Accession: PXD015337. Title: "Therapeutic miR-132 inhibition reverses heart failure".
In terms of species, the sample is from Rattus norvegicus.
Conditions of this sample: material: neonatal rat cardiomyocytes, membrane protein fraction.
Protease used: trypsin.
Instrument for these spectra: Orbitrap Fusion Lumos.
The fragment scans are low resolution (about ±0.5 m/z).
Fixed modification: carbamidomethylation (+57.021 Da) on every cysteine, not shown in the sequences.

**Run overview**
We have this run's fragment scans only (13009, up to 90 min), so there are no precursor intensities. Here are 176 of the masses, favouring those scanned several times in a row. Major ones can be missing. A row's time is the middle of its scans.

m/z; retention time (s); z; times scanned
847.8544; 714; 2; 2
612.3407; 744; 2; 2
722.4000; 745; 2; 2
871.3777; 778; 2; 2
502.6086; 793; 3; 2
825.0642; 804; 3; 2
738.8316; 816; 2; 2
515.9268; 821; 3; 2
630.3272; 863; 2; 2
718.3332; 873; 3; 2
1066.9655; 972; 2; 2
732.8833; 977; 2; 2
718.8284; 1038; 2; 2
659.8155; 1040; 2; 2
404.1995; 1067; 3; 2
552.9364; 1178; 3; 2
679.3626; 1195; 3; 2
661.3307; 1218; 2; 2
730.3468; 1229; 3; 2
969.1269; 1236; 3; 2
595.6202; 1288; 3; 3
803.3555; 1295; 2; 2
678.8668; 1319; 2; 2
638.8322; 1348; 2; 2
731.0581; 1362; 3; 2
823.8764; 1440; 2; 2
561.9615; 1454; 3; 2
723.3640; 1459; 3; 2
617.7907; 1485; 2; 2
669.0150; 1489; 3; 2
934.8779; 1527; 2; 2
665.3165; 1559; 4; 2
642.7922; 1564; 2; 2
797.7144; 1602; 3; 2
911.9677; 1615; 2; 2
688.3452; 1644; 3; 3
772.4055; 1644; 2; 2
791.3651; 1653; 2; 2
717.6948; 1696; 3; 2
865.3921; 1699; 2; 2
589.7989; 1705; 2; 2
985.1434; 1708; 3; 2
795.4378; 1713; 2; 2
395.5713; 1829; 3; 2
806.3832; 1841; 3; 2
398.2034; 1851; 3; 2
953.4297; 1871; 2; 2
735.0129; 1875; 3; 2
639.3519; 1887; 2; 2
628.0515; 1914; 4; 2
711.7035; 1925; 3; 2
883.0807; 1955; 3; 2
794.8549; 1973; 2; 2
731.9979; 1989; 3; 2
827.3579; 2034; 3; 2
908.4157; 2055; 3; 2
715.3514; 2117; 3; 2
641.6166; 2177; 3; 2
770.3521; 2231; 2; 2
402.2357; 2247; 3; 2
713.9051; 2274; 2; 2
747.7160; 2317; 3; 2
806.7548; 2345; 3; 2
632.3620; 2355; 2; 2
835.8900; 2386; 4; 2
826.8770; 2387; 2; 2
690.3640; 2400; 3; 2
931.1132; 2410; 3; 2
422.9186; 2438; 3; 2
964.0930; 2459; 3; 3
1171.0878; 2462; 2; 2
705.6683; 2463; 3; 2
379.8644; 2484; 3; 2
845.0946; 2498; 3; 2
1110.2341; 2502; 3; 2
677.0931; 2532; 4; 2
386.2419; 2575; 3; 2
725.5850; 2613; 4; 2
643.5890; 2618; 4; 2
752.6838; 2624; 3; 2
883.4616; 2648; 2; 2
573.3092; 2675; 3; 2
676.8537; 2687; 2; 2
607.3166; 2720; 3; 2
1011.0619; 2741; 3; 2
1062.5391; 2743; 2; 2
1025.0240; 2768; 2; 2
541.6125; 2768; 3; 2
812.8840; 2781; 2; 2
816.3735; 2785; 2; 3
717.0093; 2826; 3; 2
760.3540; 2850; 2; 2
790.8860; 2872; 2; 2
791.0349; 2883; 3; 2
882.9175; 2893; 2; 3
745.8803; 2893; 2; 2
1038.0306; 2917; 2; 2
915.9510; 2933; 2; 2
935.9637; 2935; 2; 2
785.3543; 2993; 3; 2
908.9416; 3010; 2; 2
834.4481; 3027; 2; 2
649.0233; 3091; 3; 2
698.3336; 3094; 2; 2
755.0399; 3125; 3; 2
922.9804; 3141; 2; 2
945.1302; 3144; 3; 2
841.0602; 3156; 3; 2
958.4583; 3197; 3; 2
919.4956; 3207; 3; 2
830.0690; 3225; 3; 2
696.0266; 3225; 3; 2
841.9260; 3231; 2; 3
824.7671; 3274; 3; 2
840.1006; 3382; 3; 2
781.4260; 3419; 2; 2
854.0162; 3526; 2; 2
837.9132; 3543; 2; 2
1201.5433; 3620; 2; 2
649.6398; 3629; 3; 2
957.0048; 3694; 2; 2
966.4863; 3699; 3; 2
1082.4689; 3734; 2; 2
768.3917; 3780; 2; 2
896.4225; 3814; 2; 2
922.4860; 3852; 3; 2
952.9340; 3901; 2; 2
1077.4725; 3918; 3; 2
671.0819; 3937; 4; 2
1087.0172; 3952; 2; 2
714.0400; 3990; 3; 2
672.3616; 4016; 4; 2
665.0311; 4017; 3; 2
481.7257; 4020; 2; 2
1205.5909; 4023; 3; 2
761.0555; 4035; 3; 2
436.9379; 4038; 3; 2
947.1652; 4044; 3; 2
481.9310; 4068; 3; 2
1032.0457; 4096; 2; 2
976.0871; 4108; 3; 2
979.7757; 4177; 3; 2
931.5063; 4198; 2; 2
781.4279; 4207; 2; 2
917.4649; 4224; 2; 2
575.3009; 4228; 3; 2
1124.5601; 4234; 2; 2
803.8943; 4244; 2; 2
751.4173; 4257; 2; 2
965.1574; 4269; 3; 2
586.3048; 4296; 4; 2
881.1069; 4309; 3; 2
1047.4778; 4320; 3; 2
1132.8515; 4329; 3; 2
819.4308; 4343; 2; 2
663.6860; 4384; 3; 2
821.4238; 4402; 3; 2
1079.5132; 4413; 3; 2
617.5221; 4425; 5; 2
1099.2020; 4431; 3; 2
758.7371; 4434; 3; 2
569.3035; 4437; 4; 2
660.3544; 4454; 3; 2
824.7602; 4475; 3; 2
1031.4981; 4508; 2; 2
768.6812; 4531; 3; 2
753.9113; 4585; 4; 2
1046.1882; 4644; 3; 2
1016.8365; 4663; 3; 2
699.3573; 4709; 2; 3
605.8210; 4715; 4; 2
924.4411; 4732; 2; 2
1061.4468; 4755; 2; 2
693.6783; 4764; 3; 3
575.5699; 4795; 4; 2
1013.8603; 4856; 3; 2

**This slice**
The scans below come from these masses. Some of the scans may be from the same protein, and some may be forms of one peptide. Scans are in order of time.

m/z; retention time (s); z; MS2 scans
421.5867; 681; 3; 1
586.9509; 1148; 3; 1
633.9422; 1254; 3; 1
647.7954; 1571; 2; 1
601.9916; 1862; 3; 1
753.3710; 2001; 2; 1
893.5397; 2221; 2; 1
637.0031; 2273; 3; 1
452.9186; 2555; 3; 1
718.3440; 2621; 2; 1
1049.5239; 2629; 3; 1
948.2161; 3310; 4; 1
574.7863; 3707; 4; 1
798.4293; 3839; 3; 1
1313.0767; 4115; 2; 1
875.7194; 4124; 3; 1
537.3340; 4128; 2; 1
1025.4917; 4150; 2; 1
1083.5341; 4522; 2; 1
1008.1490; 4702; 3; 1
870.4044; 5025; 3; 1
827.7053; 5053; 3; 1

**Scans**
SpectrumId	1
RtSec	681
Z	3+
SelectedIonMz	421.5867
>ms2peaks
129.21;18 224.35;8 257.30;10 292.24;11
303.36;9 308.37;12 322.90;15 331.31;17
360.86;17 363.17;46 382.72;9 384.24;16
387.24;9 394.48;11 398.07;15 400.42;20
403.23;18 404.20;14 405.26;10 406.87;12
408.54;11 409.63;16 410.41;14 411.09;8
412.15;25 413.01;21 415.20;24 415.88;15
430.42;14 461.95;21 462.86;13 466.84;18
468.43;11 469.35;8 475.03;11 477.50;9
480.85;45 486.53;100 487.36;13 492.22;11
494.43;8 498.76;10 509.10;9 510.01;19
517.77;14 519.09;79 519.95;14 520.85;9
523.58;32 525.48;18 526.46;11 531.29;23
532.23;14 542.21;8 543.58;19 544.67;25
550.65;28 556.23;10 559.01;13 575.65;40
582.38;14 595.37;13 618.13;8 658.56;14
Proposed peptide: YKGQKDLVIAK
Confidence: almost certain, 99%
Assignments: y3 (331.31), y4 (430.42), y6 (658.56), y9^2 (486.53), b2 (292.24), b5^2 (303.36), b6^2 (360.86), b8^2 (466.84), b9^2 (523.58), b10^2 (559.01), y10-NH3^2 (542.21)

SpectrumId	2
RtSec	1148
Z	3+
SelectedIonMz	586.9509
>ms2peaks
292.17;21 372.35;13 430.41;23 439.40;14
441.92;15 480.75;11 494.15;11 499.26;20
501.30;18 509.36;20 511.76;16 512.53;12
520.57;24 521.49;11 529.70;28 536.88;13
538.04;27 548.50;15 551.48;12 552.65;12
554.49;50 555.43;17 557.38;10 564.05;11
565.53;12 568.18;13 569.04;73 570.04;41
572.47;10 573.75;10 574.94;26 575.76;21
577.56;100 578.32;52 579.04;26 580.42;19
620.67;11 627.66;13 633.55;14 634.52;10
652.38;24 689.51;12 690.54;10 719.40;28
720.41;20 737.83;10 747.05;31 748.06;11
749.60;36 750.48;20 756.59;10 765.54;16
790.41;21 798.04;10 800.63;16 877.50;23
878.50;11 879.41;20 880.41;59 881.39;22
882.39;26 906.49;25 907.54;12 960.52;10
Proposed peptide: TKYTGTPQYMSPEQK
Confidence: almost certain, 99%
Assignments: y4 (501.30), y6 (719.40), y7 (882.39), y7^2 (441.92), y9^2 (554.49), y11^2 (633.55), y13^2 (765.54), b6 (652.38), b8 (877.50), b8^2 (439.40), b10-H2O^2 (577.56), b8 13C (878.50)

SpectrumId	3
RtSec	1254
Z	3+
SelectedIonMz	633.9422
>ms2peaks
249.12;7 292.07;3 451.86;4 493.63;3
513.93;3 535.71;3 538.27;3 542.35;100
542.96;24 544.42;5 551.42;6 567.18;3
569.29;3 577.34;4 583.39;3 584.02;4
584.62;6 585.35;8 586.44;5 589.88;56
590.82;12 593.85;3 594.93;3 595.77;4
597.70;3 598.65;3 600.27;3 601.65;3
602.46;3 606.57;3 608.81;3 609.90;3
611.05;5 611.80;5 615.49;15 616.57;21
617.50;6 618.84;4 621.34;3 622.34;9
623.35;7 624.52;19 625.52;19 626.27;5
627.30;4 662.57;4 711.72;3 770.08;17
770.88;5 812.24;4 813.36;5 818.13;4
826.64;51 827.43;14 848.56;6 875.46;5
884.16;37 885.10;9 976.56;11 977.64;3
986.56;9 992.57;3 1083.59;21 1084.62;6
Proposed peptide: DDKHGGYENAVHSGALDD
Confidence: almost certain, 99%
Assignments: y2 (249.12), y6 (577.34), y8 (813.36), b10^2 (544.42), b11^2 (593.85), b15^2 (770.08), b16^2 (826.64), b17^2 (884.16), b17^3 (589.88)

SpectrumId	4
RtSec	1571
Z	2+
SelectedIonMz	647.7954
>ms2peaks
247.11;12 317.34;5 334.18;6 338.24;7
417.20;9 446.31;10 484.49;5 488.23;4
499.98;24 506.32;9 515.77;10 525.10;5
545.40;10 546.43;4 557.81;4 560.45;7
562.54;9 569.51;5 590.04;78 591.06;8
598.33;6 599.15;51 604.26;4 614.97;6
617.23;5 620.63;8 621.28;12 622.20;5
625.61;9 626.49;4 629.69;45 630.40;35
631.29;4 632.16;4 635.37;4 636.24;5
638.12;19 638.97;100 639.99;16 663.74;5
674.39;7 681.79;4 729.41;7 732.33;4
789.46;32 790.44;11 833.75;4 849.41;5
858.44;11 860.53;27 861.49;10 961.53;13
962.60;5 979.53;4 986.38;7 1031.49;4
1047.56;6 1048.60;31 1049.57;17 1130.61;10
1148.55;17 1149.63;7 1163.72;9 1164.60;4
Proposed peptide: MTTETGPDSEVK
Confidence: almost certain, 98%
Assignments: y6 (674.39), y9 (961.53), y11 (1163.72), b3 (334.18), b6 (621.28), b11 (1148.55), y5-NH3 (560.45), b10-H2O (1031.49), b11-H2O (1130.61), precursor-H2O^2 (638.97), b6 13C (622.20), y9 13C (962.60), b11 13C (1149.63), y11 13C (1164.60)

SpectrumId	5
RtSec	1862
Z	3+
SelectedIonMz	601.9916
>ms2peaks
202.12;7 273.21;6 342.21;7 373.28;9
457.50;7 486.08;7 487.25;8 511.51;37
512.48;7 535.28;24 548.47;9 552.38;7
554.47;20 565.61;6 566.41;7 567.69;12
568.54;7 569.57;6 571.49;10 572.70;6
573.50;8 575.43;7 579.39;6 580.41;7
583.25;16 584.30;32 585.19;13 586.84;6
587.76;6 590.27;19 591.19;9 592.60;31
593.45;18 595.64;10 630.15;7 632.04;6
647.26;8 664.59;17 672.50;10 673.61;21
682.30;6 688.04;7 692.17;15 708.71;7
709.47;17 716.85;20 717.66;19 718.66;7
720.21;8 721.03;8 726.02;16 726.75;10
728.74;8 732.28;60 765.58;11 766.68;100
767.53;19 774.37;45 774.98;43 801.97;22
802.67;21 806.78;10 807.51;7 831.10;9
Proposed peptide: SNAPAAHLEIKPDELAK
Confidence: almost certain, 99%
Assignments: y5 (575.43), y6 (672.50), y8^2 (457.50), y12^2 (682.30), y14^2 (766.68), y14^3 (511.51), y15^2 (801.97), y15^3 (535.28), b2 (202.12), b3 (273.21)

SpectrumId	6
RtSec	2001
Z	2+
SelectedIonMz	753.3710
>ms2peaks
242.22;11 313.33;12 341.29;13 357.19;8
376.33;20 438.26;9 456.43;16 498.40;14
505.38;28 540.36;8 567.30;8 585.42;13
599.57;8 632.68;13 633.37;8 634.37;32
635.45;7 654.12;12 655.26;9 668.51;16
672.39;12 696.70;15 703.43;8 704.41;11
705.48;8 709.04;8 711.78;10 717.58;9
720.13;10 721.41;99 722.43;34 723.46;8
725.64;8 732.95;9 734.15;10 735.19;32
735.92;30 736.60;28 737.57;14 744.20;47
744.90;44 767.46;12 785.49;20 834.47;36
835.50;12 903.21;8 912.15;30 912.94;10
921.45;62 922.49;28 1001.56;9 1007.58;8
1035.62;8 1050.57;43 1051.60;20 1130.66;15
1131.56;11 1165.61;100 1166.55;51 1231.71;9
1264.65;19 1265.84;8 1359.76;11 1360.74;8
Proposed peptide: LGAVDESLSEETQK
Confidence: almost certain, 99%
Assignments: y3 (376.33), y4 (505.38), y5 (634.37), y6 (721.41), y7 (834.47), y8 (921.45), y9 (1050.57), y10 (1165.61), y11 (1264.65), y12^2 (668.51), b3 (242.22), b4 (341.29), b5 (456.43), b6 (585.42), b7 (672.39), b8 (785.49), b10 (1001.56), b11 (1130.66), b12 (1231.71), b13 (1359.76), y6-H2O (703.43), y6-NH3 (704.41), b5-H2O (438.26), b6-H2O (567.30), b8-H2O (767.46), a4 (313.33), precursor-H2O^2 (744.20), y5 13C (635.45), y6 13C (722.43), y7 13C (835.50), y8 13C (922.49), y9 13C (1051.60), b11 13C (1131.56), y10 13C (1166.55), y11 13C (1265.84), b13 13C (1360.74)

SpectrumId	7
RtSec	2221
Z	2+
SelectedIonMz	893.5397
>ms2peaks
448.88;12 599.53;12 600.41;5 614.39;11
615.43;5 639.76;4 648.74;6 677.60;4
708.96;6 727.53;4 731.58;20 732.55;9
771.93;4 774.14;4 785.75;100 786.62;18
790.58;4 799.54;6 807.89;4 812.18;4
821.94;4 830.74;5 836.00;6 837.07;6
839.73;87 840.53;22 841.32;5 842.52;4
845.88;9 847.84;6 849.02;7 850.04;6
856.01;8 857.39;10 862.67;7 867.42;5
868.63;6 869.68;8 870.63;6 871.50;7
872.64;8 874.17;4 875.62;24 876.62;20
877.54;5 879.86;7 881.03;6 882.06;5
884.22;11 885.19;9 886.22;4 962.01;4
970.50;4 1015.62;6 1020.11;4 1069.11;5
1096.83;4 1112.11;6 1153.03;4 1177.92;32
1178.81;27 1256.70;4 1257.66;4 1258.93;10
Proposed peptide: ATIELKALRLLNFQR
Confidence: highly likely, 90%
Assignments: y6 (790.58), y10 (1258.93), b7 (727.53)

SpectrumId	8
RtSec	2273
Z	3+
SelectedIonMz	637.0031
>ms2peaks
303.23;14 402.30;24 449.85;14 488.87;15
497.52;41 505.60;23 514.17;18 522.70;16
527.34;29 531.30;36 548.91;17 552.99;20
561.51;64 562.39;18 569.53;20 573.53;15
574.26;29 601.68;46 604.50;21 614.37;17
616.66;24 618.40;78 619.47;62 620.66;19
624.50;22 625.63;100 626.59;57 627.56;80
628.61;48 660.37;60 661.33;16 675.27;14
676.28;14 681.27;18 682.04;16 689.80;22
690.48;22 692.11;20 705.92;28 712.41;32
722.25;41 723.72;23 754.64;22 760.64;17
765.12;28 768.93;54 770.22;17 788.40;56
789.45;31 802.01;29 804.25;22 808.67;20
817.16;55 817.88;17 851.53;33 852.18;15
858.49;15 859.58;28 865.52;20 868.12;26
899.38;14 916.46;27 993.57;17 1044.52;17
Proposed peptide: LYLHIPQQQQEEVQR
Confidence: almost certain, 99%
Assignments: y2 (303.23), y3 (402.30), y4 (531.30), y5 (660.37), y6 (788.40), y7 (916.46), y8 (1044.52), y8^2 (522.70), y11^2 (692.11), y12^2 (760.64), y13^2 (817.16), b4 (527.34), b7 (865.52), b8 (993.57), b8^2 (497.52), b9^2 (561.51), b10^2 (625.63), b11^2 (689.80), b12^2 (754.64), b13^2 (804.25), b14^2 (868.12), y5 13C (661.33), y6 13C (789.45)

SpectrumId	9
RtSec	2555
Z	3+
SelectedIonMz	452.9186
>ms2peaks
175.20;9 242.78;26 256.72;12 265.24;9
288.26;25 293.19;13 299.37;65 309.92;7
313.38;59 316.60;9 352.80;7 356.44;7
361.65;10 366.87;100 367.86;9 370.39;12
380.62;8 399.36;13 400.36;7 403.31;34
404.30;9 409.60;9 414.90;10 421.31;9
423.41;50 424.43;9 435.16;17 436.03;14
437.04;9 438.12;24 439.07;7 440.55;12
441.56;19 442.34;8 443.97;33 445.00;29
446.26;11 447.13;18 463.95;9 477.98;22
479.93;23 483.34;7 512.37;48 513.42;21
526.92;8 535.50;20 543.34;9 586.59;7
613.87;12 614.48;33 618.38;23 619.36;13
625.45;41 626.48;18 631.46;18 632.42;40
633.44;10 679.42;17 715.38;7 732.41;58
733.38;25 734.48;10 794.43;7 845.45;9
Proposed peptide: KKEVCSLAFFK
Confidence: highly likely, 85%
Assignments: y4 (512.37), y5 (625.45), y5^2 (313.38), b6 (732.41), b6^2 (366.87), b7 (845.45), b7^2 (423.41), b6-NH3 (715.38), precursor-H2O^3 (447.13), y4 13C (513.42), y5 13C (626.48), b6 13C (733.38)

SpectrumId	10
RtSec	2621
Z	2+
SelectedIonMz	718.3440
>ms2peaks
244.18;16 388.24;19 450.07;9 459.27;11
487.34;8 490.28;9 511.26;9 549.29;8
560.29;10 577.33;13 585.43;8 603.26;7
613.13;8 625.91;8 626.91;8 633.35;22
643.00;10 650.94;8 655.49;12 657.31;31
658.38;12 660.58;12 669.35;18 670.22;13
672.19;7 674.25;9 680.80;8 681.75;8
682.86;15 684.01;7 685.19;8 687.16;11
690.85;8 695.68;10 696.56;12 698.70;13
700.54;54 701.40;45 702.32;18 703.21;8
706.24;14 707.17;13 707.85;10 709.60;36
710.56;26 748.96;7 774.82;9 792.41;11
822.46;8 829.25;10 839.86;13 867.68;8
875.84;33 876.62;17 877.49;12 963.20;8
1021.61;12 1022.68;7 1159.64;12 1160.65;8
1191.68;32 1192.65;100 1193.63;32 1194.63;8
Proposed peptide: not identified

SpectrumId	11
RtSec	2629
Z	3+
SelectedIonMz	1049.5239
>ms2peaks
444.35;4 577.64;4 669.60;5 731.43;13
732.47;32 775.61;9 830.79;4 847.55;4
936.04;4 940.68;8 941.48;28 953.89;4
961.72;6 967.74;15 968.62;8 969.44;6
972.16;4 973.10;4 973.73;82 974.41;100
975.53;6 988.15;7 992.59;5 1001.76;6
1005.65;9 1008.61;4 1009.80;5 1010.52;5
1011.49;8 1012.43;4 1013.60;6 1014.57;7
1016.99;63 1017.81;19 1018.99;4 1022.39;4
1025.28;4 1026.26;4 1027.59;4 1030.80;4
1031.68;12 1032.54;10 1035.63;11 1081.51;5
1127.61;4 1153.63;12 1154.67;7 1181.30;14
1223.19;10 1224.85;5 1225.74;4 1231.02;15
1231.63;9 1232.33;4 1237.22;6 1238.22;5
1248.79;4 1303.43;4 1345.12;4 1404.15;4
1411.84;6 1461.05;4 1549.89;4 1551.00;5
Proposed peptide: M[+15.9949]AAAAALSGAGAPPAGGGAGGGGSPPGGWAVARLEGR
Confidence: about even, 55%
Assignments: b27^2 (1016.99), b12-H2O (941.48), a9 (732.47), b14 or y11-H2O (1153.63)

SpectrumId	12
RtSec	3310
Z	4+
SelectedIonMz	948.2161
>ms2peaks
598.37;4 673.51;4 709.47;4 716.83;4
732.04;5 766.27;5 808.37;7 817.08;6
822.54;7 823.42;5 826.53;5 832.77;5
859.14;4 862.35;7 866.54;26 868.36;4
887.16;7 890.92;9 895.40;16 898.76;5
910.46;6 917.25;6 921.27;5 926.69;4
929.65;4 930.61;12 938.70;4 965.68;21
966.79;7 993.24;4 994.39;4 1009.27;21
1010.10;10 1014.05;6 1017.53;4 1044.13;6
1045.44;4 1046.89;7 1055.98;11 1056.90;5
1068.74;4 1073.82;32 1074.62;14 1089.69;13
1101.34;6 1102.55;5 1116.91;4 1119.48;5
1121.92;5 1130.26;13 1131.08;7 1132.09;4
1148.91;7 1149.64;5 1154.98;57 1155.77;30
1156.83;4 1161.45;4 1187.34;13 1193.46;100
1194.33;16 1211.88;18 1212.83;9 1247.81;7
Proposed peptide: VIDPVTGKPCAGTAYLESPLSSEATPPCESREELK isolated at M+1
Confidence: highly likely, 90%
Assignments: y17^2 (965.68), y18^2 (1009.27), y19^2 (1073.82), y20^2 (1130.26), y21^2 (1211.88), y32^3 (1154.98), b18^2 (930.61), b23^2 (1187.34)

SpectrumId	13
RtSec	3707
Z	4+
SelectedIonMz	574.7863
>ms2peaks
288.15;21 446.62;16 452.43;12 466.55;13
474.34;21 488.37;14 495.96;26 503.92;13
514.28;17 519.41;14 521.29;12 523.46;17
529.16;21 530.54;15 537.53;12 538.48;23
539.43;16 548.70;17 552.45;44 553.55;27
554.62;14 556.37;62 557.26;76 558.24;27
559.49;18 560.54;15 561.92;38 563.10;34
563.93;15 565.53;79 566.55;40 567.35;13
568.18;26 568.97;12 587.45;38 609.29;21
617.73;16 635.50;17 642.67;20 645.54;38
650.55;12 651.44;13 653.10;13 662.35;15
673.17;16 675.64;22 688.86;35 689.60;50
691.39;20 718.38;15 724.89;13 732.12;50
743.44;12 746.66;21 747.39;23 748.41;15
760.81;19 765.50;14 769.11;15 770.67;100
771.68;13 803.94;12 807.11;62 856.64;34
Proposed peptide: HKENTFYSWLEGLCVEKR
Confidence: about even, 55%
Assignments: y5 (691.39), y9^2 (552.45), y10^2 (645.54), y11^2 (688.86), y12^2 (770.67), b11^2 (718.38)

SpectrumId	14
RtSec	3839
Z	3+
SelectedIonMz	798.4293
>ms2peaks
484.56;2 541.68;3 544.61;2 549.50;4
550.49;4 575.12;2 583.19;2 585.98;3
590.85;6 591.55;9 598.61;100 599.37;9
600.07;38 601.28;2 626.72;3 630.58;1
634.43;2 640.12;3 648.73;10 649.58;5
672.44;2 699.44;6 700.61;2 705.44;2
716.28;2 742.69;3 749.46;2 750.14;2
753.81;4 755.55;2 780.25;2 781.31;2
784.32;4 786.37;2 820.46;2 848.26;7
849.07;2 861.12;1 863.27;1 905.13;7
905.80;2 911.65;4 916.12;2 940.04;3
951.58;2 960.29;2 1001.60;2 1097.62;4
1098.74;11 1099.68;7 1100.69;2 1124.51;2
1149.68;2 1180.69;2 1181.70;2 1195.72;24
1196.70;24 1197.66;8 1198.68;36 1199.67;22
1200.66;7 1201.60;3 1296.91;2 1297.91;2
Proposed peptide: VREVSQPDWTPPPEVTLTLTK
Confidence: highly likely, 90%
Assignments: y10 (1098.74), y11 (1195.72), y11^2 (598.61), y12 (1296.91), y15^2 (848.26), b6 (699.44), b8 (911.65), b9 (1097.62), b10 (1198.68), b10^2 (600.07), b11^2 or y12^2 (648.73), b6 13C (700.61), y10 13C (1099.68), b10 13C (1199.67), y12 13C (1297.91)

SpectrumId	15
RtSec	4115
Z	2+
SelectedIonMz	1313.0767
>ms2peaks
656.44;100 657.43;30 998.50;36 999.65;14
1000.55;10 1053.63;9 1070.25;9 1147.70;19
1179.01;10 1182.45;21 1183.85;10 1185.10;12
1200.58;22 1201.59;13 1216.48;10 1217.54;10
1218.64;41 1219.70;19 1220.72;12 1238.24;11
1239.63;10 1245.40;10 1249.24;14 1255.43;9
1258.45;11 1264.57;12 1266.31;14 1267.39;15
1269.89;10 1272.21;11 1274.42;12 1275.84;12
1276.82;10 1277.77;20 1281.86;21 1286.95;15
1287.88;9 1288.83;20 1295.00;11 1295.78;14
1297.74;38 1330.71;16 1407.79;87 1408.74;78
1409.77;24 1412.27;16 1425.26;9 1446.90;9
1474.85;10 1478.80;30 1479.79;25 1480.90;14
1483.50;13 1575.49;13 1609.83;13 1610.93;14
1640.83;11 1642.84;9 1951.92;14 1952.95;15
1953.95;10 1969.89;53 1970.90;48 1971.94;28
Proposed peptide: YADIESSSYMAPYDNYVPSAPER
Confidence: about even, 60%
Assignments: y6 (656.44), y10 (1147.70), y12 (1407.79), y13 (1478.80), y14 (1609.83), b11 (1218.64), b17 (1969.89), b9-H2O (998.50), b11-H2O (1200.58), b12-H2O (1297.74), b17-H2O (1951.92), y6 13C (657.43), b9-H2O 13C (999.65), b11-H2O 13C (1201.59), b11 13C (1219.70), y12 13C (1408.74), y13 13C (1479.79), y14 13C (1610.93), b17 13C (1970.90)

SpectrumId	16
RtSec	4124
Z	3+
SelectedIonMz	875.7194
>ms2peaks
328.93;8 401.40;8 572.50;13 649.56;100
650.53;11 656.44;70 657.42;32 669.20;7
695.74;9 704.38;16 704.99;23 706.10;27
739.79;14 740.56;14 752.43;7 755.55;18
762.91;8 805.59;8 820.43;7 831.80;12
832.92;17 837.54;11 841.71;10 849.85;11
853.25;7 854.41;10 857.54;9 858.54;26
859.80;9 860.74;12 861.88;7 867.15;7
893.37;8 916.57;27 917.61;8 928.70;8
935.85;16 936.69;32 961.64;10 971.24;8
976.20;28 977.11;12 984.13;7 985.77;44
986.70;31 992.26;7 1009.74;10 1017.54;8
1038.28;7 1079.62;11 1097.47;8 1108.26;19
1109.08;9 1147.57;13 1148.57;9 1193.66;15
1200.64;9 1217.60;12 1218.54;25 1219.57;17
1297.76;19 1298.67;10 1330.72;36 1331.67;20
Proposed peptide: YADIESSSYMAPYDNYVPSAPER
Confidence: highly likely, 90%
Assignments: y3 (401.40), y6 (656.44), y6^2 (328.93), y7 (755.55), y12^2 (704.38), y14^2 (805.59), y18^2 (1017.54), b11 (1218.54), b15^2 (854.41), b16^2 (935.85), b17^2 (985.77), b12-H2O^2 (649.56), y13^2 or b13^2 (739.79), b10 or y10 (1147.57), y6 13C (657.42), b11 13C (1219.57)

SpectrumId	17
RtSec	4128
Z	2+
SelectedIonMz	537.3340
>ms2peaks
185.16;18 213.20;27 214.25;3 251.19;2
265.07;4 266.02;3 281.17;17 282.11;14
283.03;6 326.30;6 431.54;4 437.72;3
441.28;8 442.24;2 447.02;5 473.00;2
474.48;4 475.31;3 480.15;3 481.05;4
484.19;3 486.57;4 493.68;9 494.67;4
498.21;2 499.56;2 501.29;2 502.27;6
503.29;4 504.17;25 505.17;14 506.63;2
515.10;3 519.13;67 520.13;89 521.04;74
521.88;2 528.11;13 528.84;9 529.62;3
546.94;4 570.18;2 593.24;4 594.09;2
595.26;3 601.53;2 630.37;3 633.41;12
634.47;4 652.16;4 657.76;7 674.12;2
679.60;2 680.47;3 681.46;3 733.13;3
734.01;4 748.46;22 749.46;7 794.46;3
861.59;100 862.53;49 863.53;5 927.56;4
Proposed peptide: LVLDPYLLK
Confidence: almost certain, 98%
Assignments: y5 (633.41), y6 (748.46), y7 (861.59), b2 (213.20), b3 (326.30), b4 (441.28), b8 (927.56), a2 (185.16), b4 13C (442.24), y5 13C (634.47), y6 13C (749.46), y7 13C (862.53)

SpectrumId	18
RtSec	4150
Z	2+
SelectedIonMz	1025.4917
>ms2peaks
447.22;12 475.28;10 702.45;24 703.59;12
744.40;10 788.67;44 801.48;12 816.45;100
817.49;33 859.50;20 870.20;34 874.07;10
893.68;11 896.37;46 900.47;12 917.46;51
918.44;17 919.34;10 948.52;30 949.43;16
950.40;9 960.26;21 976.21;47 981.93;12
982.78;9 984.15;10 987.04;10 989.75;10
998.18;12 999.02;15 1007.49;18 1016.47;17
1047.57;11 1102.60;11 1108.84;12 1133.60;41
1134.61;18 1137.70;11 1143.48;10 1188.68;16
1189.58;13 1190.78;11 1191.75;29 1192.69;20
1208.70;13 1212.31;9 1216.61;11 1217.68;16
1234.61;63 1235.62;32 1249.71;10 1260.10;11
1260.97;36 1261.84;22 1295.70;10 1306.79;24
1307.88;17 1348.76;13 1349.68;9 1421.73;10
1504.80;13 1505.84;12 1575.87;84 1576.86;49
Proposed peptide: VPDYPGDDGSVFVRPSTEL
Confidence: almost certain, 99%
Assignments: y6 (702.45), y7 (801.48), y8 (948.52), y9 (1047.57), y11 (1191.75), y12 (1306.79), y13 (1421.73), y15 (1575.87), y15^2 (788.67), y16^2 (870.20), y18^2 (976.21), b4 (475.28), b7 (744.40), b8 (859.50), b11 (1102.60), b12 (1249.71), b13 (1348.76), b14 (1504.80), a4 (447.22), precursor-H2O^2 (1016.47), y6 13C (703.59), y8 13C (949.43), y11 13C (1192.69), y12 13C (1307.88), b13 13C (1349.68), b14 13C (1505.84), y15 13C (1576.86)

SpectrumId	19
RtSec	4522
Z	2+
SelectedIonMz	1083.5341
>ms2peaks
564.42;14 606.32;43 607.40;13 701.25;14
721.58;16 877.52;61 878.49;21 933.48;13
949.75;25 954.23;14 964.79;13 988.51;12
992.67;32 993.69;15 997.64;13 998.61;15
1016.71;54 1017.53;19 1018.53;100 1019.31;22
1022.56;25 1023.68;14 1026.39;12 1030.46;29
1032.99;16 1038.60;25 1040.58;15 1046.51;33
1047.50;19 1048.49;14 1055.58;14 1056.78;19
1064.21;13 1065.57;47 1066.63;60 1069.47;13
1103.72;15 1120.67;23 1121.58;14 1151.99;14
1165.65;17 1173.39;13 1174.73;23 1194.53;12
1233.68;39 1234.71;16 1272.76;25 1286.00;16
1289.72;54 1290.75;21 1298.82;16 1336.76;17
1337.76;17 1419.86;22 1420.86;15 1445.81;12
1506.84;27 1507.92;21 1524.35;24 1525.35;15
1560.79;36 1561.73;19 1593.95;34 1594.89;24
Proposed peptide: MKEALSSWLQDGVDGFQVR
Confidence: almost certain, 99%
Assignments: y5 (606.32), y6 (721.58), y8 (877.52), y9 (992.67), y10 (1120.67), y11 (1233.68), y12 (1419.86), y13 (1506.84), y14 (1593.95), y17^2 (954.23), b8 (933.48), b9 (1046.51), b10 (1174.73), b11 (1289.72), b13 (1445.81), b14 (1560.79), b11-NH3 (1272.76), y5 13C (607.40), y8 13C (878.49), y9 13C (993.69), b9 13C (1047.50), y10 13C (1121.58), y11 13C (1234.71), b11 13C (1290.75), y12 13C (1420.86), y13 13C (1507.92), b14 13C (1561.73), y14 13C (1594.89)

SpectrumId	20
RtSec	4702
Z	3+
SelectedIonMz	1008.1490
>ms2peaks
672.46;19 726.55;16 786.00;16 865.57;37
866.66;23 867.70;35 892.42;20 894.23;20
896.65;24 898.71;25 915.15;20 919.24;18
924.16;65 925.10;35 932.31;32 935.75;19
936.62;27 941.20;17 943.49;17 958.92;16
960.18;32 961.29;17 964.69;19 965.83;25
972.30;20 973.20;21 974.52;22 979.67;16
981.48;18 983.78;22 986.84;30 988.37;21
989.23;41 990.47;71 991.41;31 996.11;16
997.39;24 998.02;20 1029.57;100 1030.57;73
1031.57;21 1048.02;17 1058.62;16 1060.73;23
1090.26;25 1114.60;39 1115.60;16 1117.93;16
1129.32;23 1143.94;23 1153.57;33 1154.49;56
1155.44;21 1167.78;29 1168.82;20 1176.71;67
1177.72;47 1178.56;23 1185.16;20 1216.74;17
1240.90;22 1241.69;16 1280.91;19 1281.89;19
Proposed peptide: DLLNKVDSDTLCTEEIFPNEGAGTDLR
Confidence: about even, 60%
Assignments: y10 (1029.57), y11 (1176.71), b15^2 (867.70), b16^2 (924.16), b20^2 (1167.78), y9 or y25^3 (932.31), y10 13C (1030.57), y11 13C (1177.72)

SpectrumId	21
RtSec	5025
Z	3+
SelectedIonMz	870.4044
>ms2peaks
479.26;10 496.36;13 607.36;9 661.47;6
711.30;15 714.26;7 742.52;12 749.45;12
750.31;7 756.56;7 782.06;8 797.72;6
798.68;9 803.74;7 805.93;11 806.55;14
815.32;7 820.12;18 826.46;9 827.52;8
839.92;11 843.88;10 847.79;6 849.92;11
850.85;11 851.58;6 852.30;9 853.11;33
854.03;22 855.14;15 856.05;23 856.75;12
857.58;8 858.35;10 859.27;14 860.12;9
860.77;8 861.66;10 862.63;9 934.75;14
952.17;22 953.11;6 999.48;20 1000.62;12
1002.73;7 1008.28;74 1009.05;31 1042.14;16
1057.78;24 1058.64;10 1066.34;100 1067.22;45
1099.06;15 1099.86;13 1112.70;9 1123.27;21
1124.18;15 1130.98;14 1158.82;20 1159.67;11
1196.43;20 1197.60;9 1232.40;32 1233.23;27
Proposed peptide: KFAMEPEEFDSDALQEFVMAFK
Confidence: almost certain, 99%
Assignments: y4 (496.36), y6 (742.52), y8 (999.48), y9 (1112.70), y18^2 (1066.34), b5 (607.36), b12^2 (714.26), b13^2 (749.45), b14^2 (805.93), b16^2 (934.75), b17^2 (1008.28), b21^2 (1232.40), y4-NH3 (479.26), b18^2 or y18-H2O^2 (1057.78), b19^2 or y19-H2O^2 (1123.27), b20^2 or y20-H2O^2 (1158.82), y8 13C (1000.62)

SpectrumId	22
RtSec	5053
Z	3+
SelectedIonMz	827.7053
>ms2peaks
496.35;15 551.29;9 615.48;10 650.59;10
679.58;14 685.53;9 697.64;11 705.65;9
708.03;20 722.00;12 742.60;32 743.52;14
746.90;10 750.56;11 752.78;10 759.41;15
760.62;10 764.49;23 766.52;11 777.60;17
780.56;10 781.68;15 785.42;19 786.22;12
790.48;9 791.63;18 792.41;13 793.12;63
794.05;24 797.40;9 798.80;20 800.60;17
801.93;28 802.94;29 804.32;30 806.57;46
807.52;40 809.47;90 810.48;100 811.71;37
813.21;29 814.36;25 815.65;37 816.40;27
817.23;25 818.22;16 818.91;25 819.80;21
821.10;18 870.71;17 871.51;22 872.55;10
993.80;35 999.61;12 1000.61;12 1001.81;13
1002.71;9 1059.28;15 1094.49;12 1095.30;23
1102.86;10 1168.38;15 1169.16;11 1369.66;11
Compared with scan 21, the neutral mass is about 128.10 Da lighter. The peaks in common include scan 21's y4 and y8. Shifted by that mass, divided by the ion's charge: that scan's b13^2 to 685.53 (b12^2 here), b16^2 to 870.71 (b15^2 here), y18^2 to 1001.81 (y17^2 here).
Proposed peptide: FAMEPEEFDSDALQEFVMAFK
Confidence: highly likely, 90%
Assignments: y4 (496.35), y7 (871.51), y8 (999.61), y17^2 (1001.81), b12 (1369.66), b12^2 (685.53), b15^2 (870.71), b17^2 (993.80), b18^2 (1059.28), b19^2 or y9-H2O (1094.49), y7 13C (872.55)

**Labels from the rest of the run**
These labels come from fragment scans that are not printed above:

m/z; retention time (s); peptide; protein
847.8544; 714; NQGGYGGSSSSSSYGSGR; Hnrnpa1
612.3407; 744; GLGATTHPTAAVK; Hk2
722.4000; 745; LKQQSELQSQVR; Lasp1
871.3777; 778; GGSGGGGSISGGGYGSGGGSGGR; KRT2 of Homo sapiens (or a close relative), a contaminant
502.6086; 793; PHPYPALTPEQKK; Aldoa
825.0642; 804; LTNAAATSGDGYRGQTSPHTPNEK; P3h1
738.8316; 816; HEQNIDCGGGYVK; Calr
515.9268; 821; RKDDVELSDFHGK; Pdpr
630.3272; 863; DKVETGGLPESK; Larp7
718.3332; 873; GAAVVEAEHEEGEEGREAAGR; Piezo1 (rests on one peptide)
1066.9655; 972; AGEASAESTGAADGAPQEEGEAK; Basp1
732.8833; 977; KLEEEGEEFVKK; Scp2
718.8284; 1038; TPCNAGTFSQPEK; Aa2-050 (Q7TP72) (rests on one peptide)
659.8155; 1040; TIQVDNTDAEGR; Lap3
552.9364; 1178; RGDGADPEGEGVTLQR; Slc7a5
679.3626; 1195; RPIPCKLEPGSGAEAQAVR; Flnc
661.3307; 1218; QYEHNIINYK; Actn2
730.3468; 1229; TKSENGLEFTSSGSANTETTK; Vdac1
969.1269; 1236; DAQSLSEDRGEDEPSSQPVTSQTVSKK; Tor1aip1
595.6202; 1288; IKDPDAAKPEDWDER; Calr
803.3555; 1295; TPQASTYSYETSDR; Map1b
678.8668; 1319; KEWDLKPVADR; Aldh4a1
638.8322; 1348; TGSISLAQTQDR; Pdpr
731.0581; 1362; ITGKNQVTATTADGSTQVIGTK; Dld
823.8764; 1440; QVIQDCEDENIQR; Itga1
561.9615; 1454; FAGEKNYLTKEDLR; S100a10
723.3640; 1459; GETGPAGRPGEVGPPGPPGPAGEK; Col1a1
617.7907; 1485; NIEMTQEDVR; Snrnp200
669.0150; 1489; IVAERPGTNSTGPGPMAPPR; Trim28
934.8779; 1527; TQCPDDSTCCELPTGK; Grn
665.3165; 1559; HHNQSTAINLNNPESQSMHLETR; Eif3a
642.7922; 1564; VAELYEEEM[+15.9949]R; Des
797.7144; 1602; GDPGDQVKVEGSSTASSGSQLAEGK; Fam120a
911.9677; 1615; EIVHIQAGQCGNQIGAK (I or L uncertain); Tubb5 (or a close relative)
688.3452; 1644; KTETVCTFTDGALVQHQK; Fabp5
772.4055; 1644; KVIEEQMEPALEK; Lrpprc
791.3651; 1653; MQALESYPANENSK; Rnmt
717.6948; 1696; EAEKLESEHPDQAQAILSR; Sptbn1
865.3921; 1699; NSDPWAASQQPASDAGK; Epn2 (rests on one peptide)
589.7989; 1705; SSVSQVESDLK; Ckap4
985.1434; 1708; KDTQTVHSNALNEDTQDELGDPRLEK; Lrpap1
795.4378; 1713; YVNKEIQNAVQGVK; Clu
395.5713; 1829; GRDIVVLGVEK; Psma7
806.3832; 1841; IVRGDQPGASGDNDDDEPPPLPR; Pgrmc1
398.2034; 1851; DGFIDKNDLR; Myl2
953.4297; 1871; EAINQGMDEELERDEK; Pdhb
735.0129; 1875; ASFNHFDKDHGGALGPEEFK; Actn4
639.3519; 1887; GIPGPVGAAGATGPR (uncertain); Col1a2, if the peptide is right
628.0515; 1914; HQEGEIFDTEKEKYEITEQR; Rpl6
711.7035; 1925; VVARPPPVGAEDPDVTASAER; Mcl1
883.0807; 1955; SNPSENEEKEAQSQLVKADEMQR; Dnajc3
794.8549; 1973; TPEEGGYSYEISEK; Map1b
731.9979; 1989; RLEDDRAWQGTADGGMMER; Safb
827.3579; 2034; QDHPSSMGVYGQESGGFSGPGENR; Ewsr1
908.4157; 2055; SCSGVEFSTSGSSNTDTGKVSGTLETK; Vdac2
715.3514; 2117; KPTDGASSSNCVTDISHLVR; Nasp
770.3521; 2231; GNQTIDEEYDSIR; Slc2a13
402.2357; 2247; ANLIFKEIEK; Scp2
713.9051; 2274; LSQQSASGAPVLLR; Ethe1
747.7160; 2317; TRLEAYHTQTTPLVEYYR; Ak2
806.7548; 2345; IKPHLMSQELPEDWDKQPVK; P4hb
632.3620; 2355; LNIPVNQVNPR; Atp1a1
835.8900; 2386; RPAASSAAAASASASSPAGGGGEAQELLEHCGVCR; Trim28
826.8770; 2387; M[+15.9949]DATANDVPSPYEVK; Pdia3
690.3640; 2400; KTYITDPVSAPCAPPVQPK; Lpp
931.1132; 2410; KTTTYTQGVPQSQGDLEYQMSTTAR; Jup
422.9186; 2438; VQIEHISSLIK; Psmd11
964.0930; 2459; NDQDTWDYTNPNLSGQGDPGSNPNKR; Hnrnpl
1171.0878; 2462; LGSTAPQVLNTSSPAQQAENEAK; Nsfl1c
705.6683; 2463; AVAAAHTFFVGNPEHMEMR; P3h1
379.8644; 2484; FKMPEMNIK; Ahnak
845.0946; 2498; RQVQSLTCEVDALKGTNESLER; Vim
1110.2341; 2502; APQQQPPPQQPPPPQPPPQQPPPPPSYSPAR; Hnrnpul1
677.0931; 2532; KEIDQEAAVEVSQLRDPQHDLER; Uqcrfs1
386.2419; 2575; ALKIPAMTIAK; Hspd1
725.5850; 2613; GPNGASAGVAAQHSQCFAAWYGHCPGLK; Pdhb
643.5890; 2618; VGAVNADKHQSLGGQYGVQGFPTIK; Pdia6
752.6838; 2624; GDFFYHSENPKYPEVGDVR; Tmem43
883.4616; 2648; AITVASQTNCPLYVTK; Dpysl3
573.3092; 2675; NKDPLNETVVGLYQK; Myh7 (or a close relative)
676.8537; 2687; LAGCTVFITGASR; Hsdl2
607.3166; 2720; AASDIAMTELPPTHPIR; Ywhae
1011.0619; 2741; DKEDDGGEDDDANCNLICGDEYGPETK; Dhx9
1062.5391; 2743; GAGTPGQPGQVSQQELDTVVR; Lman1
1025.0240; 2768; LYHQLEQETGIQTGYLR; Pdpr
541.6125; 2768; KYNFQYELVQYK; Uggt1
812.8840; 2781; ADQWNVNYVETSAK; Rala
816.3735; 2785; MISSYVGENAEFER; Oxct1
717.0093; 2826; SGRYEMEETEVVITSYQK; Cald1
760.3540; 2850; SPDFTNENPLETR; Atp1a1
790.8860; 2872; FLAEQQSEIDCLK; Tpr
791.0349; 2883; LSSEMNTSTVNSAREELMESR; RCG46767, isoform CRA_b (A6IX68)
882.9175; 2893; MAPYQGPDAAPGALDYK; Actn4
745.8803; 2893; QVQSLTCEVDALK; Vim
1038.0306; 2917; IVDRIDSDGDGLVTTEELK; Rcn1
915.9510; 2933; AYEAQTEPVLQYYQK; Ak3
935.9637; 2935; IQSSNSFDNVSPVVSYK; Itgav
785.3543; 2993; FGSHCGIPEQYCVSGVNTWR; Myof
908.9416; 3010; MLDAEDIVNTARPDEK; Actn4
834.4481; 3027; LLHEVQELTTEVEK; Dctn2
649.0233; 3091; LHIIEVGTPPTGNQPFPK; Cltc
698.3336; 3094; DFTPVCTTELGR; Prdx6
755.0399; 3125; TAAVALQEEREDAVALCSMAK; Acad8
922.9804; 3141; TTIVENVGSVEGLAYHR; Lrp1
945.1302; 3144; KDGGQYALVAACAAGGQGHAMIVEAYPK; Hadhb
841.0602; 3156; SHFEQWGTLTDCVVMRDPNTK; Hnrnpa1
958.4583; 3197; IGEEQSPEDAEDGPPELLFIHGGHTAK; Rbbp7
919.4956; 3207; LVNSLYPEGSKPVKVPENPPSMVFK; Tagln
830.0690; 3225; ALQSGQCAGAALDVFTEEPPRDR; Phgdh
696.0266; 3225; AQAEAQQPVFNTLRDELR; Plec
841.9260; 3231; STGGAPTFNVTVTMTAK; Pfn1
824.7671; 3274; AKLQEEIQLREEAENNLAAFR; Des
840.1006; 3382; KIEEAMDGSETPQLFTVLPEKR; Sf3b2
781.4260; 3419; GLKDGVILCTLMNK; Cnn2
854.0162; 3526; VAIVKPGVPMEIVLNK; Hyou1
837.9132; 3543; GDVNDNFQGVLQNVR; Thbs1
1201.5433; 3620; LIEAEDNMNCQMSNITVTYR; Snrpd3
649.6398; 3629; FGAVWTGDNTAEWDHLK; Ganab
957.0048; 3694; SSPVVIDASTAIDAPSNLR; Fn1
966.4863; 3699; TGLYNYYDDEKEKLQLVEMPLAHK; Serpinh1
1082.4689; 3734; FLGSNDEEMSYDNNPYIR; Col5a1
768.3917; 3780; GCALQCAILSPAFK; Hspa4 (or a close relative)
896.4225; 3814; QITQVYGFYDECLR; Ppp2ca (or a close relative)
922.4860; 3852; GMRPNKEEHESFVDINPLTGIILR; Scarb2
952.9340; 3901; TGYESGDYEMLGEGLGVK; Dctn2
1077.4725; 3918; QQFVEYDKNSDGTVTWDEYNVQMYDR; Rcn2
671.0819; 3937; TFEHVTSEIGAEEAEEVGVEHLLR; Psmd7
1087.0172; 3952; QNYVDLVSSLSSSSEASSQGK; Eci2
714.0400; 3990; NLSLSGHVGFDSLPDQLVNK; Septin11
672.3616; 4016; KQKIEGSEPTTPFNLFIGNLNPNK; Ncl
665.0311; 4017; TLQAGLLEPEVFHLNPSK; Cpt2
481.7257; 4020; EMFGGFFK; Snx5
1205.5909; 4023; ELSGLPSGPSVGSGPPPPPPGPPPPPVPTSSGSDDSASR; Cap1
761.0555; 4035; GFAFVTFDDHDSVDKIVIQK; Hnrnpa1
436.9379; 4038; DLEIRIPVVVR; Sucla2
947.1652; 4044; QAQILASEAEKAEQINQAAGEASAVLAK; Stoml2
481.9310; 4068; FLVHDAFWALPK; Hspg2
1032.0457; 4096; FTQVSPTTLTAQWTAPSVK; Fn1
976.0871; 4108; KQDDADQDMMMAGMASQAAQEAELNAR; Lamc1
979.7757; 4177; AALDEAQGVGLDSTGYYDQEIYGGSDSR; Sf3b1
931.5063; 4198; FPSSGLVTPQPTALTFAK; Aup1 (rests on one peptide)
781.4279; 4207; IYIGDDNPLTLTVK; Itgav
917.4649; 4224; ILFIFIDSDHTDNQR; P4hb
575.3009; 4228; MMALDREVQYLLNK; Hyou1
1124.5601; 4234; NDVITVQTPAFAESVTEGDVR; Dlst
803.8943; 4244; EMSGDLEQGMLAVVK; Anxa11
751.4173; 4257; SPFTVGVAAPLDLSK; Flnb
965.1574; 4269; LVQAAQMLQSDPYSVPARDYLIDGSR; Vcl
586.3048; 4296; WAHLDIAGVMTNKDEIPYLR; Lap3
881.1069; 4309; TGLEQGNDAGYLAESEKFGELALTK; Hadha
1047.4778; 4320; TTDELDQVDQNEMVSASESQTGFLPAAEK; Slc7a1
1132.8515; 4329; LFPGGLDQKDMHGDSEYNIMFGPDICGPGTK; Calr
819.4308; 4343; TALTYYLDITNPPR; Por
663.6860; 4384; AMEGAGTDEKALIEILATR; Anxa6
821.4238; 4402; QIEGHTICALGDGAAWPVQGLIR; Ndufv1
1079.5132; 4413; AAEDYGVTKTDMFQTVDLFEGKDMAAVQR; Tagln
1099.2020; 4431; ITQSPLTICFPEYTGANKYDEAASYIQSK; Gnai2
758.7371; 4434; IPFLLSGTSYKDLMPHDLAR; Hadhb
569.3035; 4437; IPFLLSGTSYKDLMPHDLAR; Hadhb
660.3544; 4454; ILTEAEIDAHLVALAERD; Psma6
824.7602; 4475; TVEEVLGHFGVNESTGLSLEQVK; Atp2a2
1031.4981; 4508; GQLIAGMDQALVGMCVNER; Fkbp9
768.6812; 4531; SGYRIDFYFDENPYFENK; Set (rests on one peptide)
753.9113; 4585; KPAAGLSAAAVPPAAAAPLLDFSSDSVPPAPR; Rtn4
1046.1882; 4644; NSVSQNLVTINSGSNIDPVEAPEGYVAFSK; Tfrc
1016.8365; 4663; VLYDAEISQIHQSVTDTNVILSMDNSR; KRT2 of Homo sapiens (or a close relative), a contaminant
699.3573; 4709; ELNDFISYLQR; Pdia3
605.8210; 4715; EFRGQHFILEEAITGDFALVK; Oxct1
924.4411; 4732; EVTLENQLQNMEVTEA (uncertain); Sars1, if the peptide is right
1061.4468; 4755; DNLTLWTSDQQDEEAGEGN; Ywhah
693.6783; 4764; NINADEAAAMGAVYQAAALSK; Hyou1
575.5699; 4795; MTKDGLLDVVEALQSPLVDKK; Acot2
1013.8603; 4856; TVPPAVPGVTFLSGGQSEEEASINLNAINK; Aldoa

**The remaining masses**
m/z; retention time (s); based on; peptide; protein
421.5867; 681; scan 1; YKGQKDLVIAK; Pdia4
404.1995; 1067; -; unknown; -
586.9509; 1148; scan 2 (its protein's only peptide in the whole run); TKYTGTPQYMSPEQK; Eif2ak2 (rests on one peptide)
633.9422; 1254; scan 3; DDKHGGYENAVHSGALDD; Tcp1
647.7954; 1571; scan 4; MTTETGPDSEVK; Epb41l1
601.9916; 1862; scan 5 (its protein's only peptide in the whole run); SNAPAAHLEIKPDELAK; Spats2l (rests on one peptide)
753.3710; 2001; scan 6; LGAVDESLSEETQK; Ero1a
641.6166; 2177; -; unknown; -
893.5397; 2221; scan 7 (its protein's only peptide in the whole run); ATIELKALRLLNFQR; Smarca4 (rests on one peptide)
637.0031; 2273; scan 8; LYLHIPQQQQEEVQR; Nradd
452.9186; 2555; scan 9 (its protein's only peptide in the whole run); KKEVCSLAFFK; Aqp5 (rests on one peptide)
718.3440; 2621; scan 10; unknown; -
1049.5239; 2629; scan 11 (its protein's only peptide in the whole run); M[+15.9949]AAAAALSGAGAPPAGGGAGGGGSPPGGWAVARLEGR (uncertain); Fn3krp, if the peptide is right (rests on one peptide)
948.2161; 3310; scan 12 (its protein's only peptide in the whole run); VIDPVTGKPCAGTAYLESPLSSEATPPCESREELK isolated at M+1; Mrps17 (rests on one peptide)
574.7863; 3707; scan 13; HKENTFYSWLEGLCVEKR (uncertain); Ero1a, if the peptide is right
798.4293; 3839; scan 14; VREVSQPDWTPPPEVTLTLTK; Pdia4
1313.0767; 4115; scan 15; YADIESSSYMAPYDNYVPSAPER (uncertain); Pdgfrb, if the peptide is right
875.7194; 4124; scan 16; YADIESSSYMAPYDNYVPSAPER; Pdgfrb
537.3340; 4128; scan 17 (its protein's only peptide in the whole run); LVLDPYLLK; Mrps17 (rests on one peptide)
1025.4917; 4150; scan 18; VPDYPGDDGSVFVRPSTEL; Ptgs1
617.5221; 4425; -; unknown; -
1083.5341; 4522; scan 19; MKEALSSWLQDGVDGFQVR; Slc3a2
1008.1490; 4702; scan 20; DLLNKVDSDTLCTEEIFPNEGAGTDLR (uncertain); Ndufs1, if the peptide is right
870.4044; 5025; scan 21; KFAMEPEEFDSDALQEFVMAFK; Pdia4
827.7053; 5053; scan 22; FAMEPEEFDSDALQEFVMAFK; Pdia4

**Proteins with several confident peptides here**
- Scans 1, 14, 21 and 22: 4 peptides of Protein disulfide-isomerase A4 (Pdia4, P38659). These scans cover residues 162-182, 483-504 and 570-580 of its 643 residues.
- Scans 12 and 17: 2 peptides of Small ribosomal subunit protein uS17m (Mrps17, A6J0Q4). These scans cover residues 33-41 and 91-125 of its 127 residues.